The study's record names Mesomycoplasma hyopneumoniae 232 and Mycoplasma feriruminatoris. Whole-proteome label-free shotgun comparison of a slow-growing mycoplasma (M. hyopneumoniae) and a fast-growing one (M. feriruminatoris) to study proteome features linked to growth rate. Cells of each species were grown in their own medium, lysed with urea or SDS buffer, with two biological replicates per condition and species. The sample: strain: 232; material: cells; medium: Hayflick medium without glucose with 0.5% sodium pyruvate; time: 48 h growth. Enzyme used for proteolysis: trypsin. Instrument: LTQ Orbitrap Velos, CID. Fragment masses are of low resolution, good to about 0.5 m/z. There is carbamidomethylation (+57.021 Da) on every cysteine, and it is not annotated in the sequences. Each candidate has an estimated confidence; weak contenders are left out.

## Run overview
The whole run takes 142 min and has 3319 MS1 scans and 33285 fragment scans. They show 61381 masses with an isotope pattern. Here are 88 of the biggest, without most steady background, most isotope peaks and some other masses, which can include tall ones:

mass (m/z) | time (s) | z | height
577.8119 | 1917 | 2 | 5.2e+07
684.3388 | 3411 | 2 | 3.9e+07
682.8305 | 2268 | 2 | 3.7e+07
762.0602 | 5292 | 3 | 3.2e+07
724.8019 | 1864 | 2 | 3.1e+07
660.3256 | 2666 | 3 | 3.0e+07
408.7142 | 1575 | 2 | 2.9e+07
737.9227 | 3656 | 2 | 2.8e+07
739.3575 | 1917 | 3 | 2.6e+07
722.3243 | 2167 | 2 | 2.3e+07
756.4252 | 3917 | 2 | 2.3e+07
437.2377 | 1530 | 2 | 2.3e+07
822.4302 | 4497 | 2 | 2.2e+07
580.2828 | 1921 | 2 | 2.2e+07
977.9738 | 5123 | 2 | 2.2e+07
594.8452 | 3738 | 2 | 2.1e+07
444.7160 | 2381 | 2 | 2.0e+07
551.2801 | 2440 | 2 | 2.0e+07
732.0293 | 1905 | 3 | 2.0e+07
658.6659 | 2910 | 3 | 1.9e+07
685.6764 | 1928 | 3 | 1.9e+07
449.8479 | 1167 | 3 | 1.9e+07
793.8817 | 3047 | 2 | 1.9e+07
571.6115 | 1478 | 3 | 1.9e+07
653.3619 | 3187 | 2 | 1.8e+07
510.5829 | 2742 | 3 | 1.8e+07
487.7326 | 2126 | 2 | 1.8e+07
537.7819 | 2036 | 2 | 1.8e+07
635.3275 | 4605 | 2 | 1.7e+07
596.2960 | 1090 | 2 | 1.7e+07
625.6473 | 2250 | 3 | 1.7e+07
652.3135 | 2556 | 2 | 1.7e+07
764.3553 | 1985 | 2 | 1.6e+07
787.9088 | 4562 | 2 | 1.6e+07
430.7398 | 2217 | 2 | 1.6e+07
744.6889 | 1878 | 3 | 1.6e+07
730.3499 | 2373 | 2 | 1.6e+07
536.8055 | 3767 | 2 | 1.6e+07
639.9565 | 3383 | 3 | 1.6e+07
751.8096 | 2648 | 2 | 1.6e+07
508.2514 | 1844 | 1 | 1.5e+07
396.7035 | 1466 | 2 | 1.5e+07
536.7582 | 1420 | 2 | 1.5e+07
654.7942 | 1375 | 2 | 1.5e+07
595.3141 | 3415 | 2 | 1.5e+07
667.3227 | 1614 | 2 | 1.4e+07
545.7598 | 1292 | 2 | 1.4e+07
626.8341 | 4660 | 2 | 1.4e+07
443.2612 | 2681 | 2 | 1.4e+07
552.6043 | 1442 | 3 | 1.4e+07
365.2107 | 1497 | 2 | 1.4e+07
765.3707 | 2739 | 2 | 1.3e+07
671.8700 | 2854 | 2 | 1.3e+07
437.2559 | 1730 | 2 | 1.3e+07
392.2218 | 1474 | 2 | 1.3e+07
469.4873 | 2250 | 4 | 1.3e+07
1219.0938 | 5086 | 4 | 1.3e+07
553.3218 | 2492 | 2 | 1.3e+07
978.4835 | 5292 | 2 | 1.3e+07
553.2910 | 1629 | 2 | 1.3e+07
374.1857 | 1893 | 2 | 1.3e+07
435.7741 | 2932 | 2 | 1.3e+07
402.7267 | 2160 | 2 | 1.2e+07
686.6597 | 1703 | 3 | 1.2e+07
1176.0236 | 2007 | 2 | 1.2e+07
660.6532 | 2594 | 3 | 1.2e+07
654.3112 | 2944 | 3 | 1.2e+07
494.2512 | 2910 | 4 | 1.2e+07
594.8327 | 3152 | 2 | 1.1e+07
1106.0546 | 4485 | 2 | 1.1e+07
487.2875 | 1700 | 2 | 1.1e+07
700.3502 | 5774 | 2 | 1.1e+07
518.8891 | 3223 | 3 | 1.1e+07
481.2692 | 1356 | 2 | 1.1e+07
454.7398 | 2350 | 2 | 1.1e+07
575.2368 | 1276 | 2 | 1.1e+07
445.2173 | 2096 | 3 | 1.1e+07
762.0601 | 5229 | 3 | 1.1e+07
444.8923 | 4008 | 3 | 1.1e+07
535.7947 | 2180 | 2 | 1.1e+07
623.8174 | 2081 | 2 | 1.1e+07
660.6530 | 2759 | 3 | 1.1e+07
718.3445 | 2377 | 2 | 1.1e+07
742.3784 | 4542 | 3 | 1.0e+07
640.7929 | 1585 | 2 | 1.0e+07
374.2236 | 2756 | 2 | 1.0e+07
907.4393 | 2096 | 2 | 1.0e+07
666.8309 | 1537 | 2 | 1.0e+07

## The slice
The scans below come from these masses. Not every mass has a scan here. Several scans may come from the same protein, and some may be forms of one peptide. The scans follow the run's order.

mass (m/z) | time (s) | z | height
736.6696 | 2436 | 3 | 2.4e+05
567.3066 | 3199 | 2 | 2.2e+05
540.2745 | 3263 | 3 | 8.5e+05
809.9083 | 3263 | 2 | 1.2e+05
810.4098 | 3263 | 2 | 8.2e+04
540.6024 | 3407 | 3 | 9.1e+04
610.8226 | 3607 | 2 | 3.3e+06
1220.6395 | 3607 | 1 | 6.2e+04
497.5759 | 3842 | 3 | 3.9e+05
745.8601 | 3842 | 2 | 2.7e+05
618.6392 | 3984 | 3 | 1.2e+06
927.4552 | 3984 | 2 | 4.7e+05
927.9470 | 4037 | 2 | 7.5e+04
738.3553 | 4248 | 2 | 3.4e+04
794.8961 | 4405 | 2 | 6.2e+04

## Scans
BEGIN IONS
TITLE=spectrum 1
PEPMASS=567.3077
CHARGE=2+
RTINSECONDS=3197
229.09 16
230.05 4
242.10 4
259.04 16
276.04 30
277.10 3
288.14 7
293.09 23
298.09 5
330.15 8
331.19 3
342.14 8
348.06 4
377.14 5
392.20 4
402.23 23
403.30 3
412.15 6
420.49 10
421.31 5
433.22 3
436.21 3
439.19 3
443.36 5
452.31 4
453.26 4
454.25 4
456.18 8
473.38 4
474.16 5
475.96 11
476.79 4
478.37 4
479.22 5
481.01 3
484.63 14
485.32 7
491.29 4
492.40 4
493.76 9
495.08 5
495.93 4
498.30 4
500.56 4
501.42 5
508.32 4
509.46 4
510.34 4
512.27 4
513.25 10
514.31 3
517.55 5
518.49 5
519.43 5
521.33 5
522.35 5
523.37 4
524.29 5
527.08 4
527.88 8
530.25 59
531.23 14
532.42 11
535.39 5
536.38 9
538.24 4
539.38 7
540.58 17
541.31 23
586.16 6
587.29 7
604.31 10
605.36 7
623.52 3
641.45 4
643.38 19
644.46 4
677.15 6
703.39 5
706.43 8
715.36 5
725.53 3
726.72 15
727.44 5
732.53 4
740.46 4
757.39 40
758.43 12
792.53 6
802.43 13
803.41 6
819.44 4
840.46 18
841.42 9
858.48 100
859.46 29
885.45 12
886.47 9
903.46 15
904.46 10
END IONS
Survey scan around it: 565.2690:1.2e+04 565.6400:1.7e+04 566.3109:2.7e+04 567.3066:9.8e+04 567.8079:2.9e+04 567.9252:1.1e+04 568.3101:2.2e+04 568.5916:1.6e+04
Fragment assignments:
858.48 y7
530.25 y4
757.39 y6
276.04 b2
859.46 y7 isotope
402.23 y3
643.38 y5
840.46 y7-H2O
259.04 b2-NH3
531.23 y4 isotope
758.43 y6 isotope
513.25 y4-NH3
604.31 b5
493.76 y8++
587.29 b5-NH3
288.14 y2
377.14 b3
715.36 b6-NH3
474.16 b4-NH3
644.46 y5 isotope
491.29 b4
403.30 y3 isotope
514.31 y4-NH3 isotope
Best hit: FQTNIQNLR
Chance of being right: 0.99
Protein: P146 adhesin like-protein, p97 paralog (p146, Q5ZZM3, Mesomycoplasma hyopneumoniae)

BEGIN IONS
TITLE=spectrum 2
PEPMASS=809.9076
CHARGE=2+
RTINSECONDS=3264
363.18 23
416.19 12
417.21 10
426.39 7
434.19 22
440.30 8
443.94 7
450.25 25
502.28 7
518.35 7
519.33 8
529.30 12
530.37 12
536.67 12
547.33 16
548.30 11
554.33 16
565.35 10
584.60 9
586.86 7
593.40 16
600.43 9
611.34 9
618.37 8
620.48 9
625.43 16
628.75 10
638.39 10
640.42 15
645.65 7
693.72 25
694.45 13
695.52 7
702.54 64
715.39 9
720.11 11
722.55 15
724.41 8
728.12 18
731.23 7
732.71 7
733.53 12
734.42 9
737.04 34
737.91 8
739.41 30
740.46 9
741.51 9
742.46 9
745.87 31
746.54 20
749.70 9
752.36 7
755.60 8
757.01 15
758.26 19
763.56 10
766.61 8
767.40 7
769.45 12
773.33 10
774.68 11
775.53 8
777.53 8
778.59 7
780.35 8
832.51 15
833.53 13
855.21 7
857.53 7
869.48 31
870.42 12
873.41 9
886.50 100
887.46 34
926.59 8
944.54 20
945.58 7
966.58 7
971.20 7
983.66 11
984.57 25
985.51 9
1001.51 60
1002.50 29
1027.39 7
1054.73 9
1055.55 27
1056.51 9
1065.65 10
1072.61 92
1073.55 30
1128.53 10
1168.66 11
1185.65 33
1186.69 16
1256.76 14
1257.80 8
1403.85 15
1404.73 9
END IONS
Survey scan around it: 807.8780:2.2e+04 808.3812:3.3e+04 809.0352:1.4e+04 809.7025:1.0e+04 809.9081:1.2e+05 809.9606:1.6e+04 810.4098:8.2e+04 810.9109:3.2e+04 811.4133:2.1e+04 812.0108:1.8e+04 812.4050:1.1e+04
Fragment assignments:
886.50 y7
1072.61 y9
702.54 y12++
1001.51 y8
887.46 y7 isotope
737.04 b13++
1185.65 y10
869.48 y7-NH3
739.41 y6
1073.55 y9 isotope
1002.50 y8 isotope
1055.55 y9-NH3
363.18 b3
434.19 b4
625.43 y5
1186.69 y10 isotope
554.33 y4
547.33 b5
593.40 y10++
1403.85 y12
1256.76 y11
870.42 y7-NH3 isotope
530.37 b5-NH3
529.30 b5-H2O
416.19 b4-H2O
1065.65 b10
1056.51 y9-NH3 isotope
740.46 y6 isotope
715.39 b7-H2O
600.43 b6-H2O
1404.73 y12 isotope
519.33 a5
440.30 y3
618.37 b6
1257.80 y11 isotope
766.61 y13++
443.94 y7++
966.58 a9
Best hit: SQFALADFNANHRK
Chance of being right: 0.99
Protein: P146 adhesin like-protein, p97 paralog (p146, Q5ZZM3, Mesomycoplasma hyopneumoniae)

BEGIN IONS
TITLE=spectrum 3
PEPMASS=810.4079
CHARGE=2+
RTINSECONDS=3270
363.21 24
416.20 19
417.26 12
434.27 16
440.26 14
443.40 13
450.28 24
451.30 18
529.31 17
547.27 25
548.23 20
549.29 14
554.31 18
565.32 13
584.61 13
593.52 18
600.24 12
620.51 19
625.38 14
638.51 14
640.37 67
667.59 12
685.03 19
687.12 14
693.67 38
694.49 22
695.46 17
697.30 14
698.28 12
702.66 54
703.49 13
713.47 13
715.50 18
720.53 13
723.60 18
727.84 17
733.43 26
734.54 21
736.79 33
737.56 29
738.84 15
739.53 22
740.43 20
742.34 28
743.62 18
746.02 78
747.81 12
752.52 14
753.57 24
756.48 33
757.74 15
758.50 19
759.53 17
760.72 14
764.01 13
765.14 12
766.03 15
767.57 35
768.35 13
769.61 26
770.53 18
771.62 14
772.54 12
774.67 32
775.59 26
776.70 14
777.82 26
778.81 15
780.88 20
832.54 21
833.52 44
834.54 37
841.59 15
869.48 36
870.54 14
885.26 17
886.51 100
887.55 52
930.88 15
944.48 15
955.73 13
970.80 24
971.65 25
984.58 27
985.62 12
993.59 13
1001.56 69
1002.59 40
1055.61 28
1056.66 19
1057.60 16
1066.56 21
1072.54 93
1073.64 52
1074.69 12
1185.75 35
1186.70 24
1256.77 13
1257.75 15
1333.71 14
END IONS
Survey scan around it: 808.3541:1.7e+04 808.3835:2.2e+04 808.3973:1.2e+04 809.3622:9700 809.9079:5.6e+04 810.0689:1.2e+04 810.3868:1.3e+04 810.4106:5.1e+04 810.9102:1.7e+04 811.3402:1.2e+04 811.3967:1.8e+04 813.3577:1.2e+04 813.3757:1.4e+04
Fragment assignments:
886.51 y7
1072.54 y9
1001.56 y8
702.66 y12++
887.55 y7 isotope
1073.64 y9 isotope
1002.59 y8 isotope
1185.75 y10
733.43 b7
547.27 b5
363.21 b3
1186.70 y10 isotope
739.53 y6
416.20 b4-H2O
593.52 y10++
554.31 y4
529.31 b5-H2O
434.27 b4
625.38 y5
440.26 y3
1256.77 y11
Best hit: SQFALADFNANHRK picked at isotope +1
Chance of being right: 0.95
Protein: P146 adhesin like-protein, p97 paralog (p146, Q5ZZM3, Mesomycoplasma hyopneumoniae)

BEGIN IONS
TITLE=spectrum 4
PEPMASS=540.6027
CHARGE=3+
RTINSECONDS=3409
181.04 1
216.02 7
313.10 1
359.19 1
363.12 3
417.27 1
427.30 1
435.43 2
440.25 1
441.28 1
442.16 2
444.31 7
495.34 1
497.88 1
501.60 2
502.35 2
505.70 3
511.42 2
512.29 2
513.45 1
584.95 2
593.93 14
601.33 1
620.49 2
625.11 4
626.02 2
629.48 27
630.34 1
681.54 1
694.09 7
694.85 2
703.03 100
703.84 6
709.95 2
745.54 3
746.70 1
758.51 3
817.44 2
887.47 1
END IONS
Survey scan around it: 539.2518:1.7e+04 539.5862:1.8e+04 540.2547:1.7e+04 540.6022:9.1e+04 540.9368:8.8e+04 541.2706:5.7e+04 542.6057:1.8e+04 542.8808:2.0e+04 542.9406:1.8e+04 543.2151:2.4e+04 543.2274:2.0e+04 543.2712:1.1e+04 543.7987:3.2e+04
Against scan 2, this peptide measures about 0.99 Da heavier. The peaks in common include that scan's b3, y5, y7++ and y12++.
Fragment assignments:
703.03 y12++
629.48 y11++
593.93 y10++
444.31 y7++
216.02 b2
625.11 y5
363.12 b3
626.02 y5 isotope
Best hit: SQFALADFN(deam)ANHRK
Chance of being right: 0.80
Other candidates: SQFALADFNAN(deam)HRK (0.15)
Protein: P146 adhesin like-protein, p97 paralog (p146, Q5ZZM3, Mesomycoplasma hyopneumoniae)

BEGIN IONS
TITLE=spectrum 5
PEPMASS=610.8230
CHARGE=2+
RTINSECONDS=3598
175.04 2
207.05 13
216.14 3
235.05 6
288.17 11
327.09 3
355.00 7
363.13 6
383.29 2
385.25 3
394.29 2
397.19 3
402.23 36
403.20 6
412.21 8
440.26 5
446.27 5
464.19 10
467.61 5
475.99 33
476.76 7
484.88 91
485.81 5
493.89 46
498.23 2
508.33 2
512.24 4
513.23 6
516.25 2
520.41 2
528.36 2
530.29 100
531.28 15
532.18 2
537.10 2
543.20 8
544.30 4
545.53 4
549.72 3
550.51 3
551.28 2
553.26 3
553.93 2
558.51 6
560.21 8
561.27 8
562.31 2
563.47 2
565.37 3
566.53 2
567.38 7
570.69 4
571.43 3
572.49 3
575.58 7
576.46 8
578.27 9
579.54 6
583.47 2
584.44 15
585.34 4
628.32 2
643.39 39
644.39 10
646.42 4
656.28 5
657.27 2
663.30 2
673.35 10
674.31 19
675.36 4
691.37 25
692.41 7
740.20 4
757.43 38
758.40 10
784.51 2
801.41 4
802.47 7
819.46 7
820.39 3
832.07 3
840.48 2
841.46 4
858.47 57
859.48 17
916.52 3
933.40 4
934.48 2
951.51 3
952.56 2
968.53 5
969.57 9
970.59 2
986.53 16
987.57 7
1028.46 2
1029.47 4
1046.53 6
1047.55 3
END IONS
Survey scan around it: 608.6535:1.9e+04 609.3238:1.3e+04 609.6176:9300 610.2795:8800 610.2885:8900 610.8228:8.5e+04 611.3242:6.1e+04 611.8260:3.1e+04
Compared with scan 1, this peptide measures about 87.03 Da heavier. Recurring here: scan 1's y2, y3, y4, y5, y6, y7 and y8++. Shifted by that mass: that scan's b2 to 363.13 (b3 here), b3 to 464.19 (b4 here), b4 to 578.27 (b5 here), b5 to 691.37 (b6 here).
Fragment assignments:
530.29 y4
484.88 y8-H2O++
858.47 y7
493.89 y8++
643.39 y5
757.43 y6
402.23 y3
691.37 b6
674.31 b6-NH3
859.48 y7 isotope
986.53 y8
531.28 y4 isotope
207.05 a2
288.17 y2
464.19 b4
758.40 y6 isotope
673.35 b6-H2O
644.39 y5 isotope
578.27 b5
969.57 y8-NH3
560.21 b5-H2O
987.57 y8 isotope
692.41 b6 isotope
819.46 b7
363.13 b3
1046.53 b9
403.20 y3 isotope
235.05 b2
513.23 y4-NH3
968.53 y8-H2O
446.27 b4-H2O
675.36 b6-NH3 isotope
933.40 b8
841.46 y7-NH3
801.41 b7-H2O
512.24 y4-H2O
1029.47 b9-NH3
385.25 y3-NH3
1047.55 b9 isotope
820.39 b7 isotope
840.48 y7-H2O
934.48 b8 isotope
175.04 y1
1028.46 b9-H2O
970.59 y8-NH3 isotope
Best hit: SFQTNIQNLR
Chance of being right: 0.99
Protein: P146 adhesin like-protein, p97 paralog (p146, Q5ZZM3, Mesomycoplasma hyopneumoniae)

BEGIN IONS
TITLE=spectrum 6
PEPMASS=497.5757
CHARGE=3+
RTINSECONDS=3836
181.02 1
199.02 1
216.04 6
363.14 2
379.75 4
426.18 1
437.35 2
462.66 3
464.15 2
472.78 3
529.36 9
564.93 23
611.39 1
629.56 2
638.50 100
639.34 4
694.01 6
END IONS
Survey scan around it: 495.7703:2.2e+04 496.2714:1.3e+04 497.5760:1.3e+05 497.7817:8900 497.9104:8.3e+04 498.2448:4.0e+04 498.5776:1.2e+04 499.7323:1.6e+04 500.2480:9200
Compared with scan 2, this peptide measures about 128.10 Da lighter. Shared peaks include scan 2's b3. Shifted by that mass, divided by the ion's charge: scan 2's y7++ to 379.75 (y6++ here), y10++ to 529.36 (y9++ here), y12++ to 638.50 (y11++ here).
Fragment assignments:
638.50 y11++
564.93 y10++
529.36 y9++
216.04 b2
379.75 y6++
472.78 y8++
363.14 b3
Best hit: SQFALADFNANHR
Chance of being right: 0.99
Protein: P146 adhesin like-protein, p97 paralog (p146, Q5ZZM3, Mesomycoplasma hyopneumoniae)

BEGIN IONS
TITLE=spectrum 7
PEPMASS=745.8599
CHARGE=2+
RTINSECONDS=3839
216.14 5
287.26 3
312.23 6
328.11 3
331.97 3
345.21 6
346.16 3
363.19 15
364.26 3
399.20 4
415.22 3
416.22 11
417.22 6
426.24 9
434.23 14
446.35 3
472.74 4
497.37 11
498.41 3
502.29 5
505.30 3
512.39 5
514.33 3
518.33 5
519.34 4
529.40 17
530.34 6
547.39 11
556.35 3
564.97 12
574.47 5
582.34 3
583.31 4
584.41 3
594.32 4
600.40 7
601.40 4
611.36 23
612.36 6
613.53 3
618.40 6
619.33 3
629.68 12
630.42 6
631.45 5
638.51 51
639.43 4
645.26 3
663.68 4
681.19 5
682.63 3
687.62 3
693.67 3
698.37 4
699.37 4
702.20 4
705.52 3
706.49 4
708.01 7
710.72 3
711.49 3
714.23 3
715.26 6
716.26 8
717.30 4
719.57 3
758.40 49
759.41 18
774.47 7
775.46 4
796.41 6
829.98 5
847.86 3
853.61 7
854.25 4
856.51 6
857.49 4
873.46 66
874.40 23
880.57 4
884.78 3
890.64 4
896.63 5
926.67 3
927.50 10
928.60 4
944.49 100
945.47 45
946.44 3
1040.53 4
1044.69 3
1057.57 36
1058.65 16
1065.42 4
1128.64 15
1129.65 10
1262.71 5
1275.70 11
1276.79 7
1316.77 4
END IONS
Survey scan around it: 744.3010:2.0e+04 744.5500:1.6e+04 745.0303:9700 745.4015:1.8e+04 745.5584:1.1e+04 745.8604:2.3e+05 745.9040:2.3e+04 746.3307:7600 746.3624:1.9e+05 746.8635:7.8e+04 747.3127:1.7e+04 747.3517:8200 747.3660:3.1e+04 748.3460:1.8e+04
The same neutral mass as scan 6, at another charge and at about the same time. Shared peaks include that scan's b2, b3, y10++ and y11++.
Fragment assignments:
944.49 y8
873.46 y7
638.51 y11++
758.40 y6
945.47 y8 isotope
1057.57 y9
874.40 y7 isotope
611.36 y5
759.41 y6 isotope
529.40 b5-H2O or y9++
1058.65 y9 isotope
363.19 b3
1128.64 y10
434.23 b4
564.97 y10++
416.22 b4-H2O
547.39 b5
1275.70 y11
497.37 y4
1129.65 y10 isotope
927.50 y8-NH3
426.24 y3
1276.79 y11 isotope
600.40 b6-H2O
612.36 y5 isotope
618.40 b6
345.21 b3-H2O
312.23 y2
216.14 b2
1040.53 y9-NH3
1316.77 b12
594.32 y5-NH3
880.57 b8
928.60 y8-NH3 isotope
619.33 b6 isotope
498.41 y4 isotope
364.26 b3 isotope
Best hit: SQFALADFNANHR
Chance of being right: 0.99
Protein: P146 adhesin like-protein, p97 paralog (p146, Q5ZZM3, Mesomycoplasma hyopneumoniae)

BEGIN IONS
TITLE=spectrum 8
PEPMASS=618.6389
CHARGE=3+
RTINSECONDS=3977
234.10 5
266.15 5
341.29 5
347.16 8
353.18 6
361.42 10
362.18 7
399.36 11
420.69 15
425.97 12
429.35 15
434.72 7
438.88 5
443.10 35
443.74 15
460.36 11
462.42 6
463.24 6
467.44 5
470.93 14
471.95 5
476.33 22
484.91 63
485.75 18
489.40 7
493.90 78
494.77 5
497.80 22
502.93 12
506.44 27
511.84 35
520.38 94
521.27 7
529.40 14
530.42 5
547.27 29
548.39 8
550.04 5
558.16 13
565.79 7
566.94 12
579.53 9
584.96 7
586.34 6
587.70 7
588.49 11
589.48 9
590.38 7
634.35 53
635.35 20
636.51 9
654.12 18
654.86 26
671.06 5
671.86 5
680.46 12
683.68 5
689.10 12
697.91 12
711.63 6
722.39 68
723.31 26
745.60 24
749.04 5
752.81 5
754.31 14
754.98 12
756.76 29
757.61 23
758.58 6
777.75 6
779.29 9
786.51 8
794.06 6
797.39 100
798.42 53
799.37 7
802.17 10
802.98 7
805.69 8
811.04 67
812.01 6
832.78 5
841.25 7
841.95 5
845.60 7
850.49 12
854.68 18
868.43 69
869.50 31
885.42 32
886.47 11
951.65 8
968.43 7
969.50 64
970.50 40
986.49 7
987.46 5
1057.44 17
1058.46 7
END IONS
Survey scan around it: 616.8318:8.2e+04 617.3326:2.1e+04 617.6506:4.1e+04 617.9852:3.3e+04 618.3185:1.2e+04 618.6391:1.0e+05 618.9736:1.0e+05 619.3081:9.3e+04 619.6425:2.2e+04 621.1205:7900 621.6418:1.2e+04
Fragment assignments:
797.39 y7
520.38 b9-H2O++
493.90 b8++
868.43 y8
722.39 b6
811.04 b14++
969.50 y9
484.91 b8-H2O++ or y9++
634.35 y6
798.42 y7 isotope
970.50 y9 isotope
443.10 b7++
885.42 b7
869.50 y8 isotope
547.27 y5
723.31 b6 isotope
635.35 y6 isotope
854.68 b15++
654.12 b11++
1057.44 b9
529.40 b9++ or y5-H2O
754.31 b13++
566.94 y10++
697.91 b12++
886.47 b7 isotope
460.36 y4
399.36 y7++
347.16 y3
548.39 y5 isotope
434.72 y8++
986.49 b8
1058.46 b9 isotope
968.43 b8-H2O
987.46 b8 isotope
266.15 b2
234.10 y2
Best hit: HQLDNNYTAYSSILSK
Chance of being right: 0.99
Protein: P146 adhesin like-protein, p97 paralog (p146, Q5ZZM3, Mesomycoplasma hyopneumoniae)

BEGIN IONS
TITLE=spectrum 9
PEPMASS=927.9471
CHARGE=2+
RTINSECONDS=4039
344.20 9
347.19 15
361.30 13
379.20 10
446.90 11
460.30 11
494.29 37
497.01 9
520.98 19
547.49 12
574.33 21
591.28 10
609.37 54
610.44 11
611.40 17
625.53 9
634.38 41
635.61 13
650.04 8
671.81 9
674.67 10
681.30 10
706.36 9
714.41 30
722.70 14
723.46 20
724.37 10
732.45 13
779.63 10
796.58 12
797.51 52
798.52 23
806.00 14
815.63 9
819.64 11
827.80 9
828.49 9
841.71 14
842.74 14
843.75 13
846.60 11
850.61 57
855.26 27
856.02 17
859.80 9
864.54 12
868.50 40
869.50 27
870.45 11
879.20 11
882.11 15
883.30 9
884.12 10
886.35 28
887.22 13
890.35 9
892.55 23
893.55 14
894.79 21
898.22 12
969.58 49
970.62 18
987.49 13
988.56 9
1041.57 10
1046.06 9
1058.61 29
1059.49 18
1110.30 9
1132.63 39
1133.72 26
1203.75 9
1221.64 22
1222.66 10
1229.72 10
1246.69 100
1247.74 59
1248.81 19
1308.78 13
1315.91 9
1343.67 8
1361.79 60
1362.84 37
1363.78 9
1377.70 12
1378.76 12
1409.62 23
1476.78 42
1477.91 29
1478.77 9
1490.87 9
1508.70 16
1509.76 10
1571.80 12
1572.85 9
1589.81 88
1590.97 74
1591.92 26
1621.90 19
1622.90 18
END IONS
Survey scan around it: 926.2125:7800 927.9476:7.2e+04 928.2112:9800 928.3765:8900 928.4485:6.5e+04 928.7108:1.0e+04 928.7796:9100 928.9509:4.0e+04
Relative to scan 8, this peptide measures about 0.98 Da heavier. Shared peaks include scan 8's y3, y4, y5, y6, y7, y8 and y9.
Fragment assignments:
1246.69 y11
1589.81 y14
1590.97 y14 isotope
1361.79 y12
1247.74 y11 isotope
609.37 b5
797.51 y7
969.58 y9
1476.78 y13
634.38 y6
868.50 y8
1132.63 y10
494.29 b4
1362.84 y12 isotope
1058.61 b9
1477.91 y13 isotope
886.35 b7
869.50 y8 isotope
1133.72 y10 isotope
798.52 y7 isotope
1221.64 b10
723.46 b6
1621.90 b14
970.62 y9 isotope
1622.90 b14 isotope
1059.49 b9 isotope
1508.70 b13
347.19 y3
361.30 b3-H2O
887.22 b7 isotope
987.49 b8
1377.70 b12-H2O
547.49 y5
1571.80 y14-H2O
1378.76 b12-H2O isotope
610.44 b5 isotope
460.30 y4
1222.66 b10 isotope
379.20 b3
724.37 b6 isotope
1509.76 b13 isotope
591.28 b5-H2O
706.36 b6-NH3
1572.85 y14-H2O isotope
988.56 b8 isotope
1343.67 y12-H2O
Best hit: HQLDN(deam)NYTAYSSILSK
Chance of being right: 0.95
Protein: P146 adhesin like-protein, p97 paralog (p146, Q5ZZM3, Mesomycoplasma hyopneumoniae)

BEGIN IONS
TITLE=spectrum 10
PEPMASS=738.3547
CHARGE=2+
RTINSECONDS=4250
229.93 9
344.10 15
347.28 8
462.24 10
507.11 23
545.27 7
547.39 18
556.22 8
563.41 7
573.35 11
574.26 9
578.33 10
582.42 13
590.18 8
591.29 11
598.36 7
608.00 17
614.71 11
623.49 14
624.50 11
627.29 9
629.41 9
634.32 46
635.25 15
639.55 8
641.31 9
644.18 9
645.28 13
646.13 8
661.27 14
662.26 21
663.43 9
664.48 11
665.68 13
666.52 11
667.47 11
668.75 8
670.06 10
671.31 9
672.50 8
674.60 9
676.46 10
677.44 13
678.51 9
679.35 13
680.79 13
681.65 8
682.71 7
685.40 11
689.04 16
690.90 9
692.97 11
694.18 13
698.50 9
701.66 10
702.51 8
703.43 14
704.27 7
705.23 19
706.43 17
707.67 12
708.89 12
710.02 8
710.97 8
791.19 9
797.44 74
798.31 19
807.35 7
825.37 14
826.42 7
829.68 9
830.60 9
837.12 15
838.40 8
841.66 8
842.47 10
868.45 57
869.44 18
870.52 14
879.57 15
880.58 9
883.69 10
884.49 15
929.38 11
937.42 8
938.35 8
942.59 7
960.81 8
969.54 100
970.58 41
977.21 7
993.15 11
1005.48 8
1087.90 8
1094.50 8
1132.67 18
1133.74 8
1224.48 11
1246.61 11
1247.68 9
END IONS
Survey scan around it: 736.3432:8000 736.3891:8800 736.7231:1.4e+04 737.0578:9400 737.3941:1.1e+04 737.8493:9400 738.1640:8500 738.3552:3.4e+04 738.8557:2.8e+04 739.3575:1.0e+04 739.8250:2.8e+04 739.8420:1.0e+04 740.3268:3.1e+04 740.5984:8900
Compared with scan 8, this peptide measures about 378.20 Da lighter. Shared peaks include that scan's y3, y5, y6, y7, y8 and y9. Shifted by that mass: that scan's b6 to 344.10 (b3 here), b7 to 507.11 (b4 here).
Fragment assignments:
969.54 y9
797.44 y7
868.45 y8
634.32 y6
970.58 y9 isotope
507.11 b4
662.26 b6-NH3
798.31 y7 isotope
1132.67 y10
869.44 y8 isotope
547.39 y5
344.10 b3
635.25 y6 isotope
661.27 b6-H2O
680.79 y12++
591.29 b5-NH3
1246.61 y11
929.38 b8
663.43 b6-NH3 isotope
1247.68 y11 isotope
229.93 b2
590.18 b5-H2O
1133.74 y10 isotope
347.28 y3
Best hit: DNNYTAYSSILSK
Chance of being right: 0.99
Protein: P146 adhesin like-protein, p97 paralog (p146, Q5ZZM3, Mesomycoplasma hyopneumoniae)

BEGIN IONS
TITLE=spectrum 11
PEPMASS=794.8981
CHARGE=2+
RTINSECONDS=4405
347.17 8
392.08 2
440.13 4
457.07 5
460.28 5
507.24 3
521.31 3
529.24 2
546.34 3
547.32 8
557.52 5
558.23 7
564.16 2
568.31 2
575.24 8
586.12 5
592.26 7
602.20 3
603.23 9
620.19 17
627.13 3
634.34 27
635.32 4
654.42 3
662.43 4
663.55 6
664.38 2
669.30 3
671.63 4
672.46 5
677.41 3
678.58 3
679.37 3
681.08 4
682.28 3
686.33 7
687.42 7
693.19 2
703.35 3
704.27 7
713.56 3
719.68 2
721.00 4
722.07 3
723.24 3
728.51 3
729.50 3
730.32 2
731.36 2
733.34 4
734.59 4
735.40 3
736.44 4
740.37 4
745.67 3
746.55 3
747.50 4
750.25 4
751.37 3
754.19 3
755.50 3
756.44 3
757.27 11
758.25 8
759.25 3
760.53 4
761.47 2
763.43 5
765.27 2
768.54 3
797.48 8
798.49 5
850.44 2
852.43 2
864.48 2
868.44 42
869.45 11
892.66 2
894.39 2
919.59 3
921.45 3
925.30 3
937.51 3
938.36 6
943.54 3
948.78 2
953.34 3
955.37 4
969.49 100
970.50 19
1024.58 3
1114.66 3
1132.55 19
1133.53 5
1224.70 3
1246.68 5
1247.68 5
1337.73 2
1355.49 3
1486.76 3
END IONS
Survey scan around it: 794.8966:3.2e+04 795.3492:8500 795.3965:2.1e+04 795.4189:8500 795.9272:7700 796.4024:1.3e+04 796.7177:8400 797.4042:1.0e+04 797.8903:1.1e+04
Relative to scan 10, this peptide measures about 113.09 Da heavier. The peaks in common include scan 10's y3, y5, y6, y7, y8, y9, y10 and y11. Shifted by that mass: scan 10's b4 to 620.19 (b5 here).
Fragment assignments:
969.49 y9
868.44 y8
634.34 y6
1132.55 y10
970.50 y9 isotope
620.19 b5
869.45 y8 isotope
603.23 b5-NH3
547.32 y5
797.48 y7
347.17 y3
704.27 b6-NH3
592.26 a5
938.36 b8-NH3
460.28 y4
1133.53 y10 isotope
798.49 y7 isotope
1246.68 y11
955.37 b8
635.32 y6 isotope
440.13 b4-NH3
703.35 b6-H2O
602.20 b5-H2O
850.44 y8-H2O
693.19 a6
Best hit: LDNNYTAYSSILSK
Chance of being right: 0.99
Protein: P146 adhesin like-protein, p97 paralog (p146, Q5ZZM3, Mesomycoplasma hyopneumoniae)

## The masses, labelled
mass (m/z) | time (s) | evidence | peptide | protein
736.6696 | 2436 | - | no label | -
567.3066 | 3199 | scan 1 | FQTNIQNLR | p146
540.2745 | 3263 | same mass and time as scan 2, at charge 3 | SQFALADFNANHRK | p146
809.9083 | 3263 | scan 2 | SQFALADFNANHRK | p146
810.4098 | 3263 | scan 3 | SQFALADFNANHRK picked at isotope +1 | p146
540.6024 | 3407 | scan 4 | SQFALADFN(deam)ANHRK (site uncertain) | p146
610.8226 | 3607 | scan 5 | SFQTNIQNLR | p146
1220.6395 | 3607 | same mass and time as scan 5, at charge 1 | SFQTNIQNLR | p146
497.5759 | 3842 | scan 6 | SQFALADFNANHR | p146
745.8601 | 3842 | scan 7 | SQFALADFNANHR | p146
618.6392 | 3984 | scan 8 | HQLDNNYTAYSSILSK | p146
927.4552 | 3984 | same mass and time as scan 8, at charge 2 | HQLDNNYTAYSSILSK | p146
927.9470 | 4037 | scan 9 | HQLDN(deam)NYTAYSSILSK | p146
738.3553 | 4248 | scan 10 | DNNYTAYSSILSK | p146
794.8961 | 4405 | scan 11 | LDNNYTAYSSILSK | p146

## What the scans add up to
- Scans 1, 2, 3, 4, 5, 6, 7, 8, 9, 10 and 11: 7 peptides of P146 adhesin like-protein, p97 paralog (p146, Q5ZZM3, Mesomycoplasma hyopneumoniae). These scans cover residues 136-151, 159-172 and 176-185 of its 1317 residues.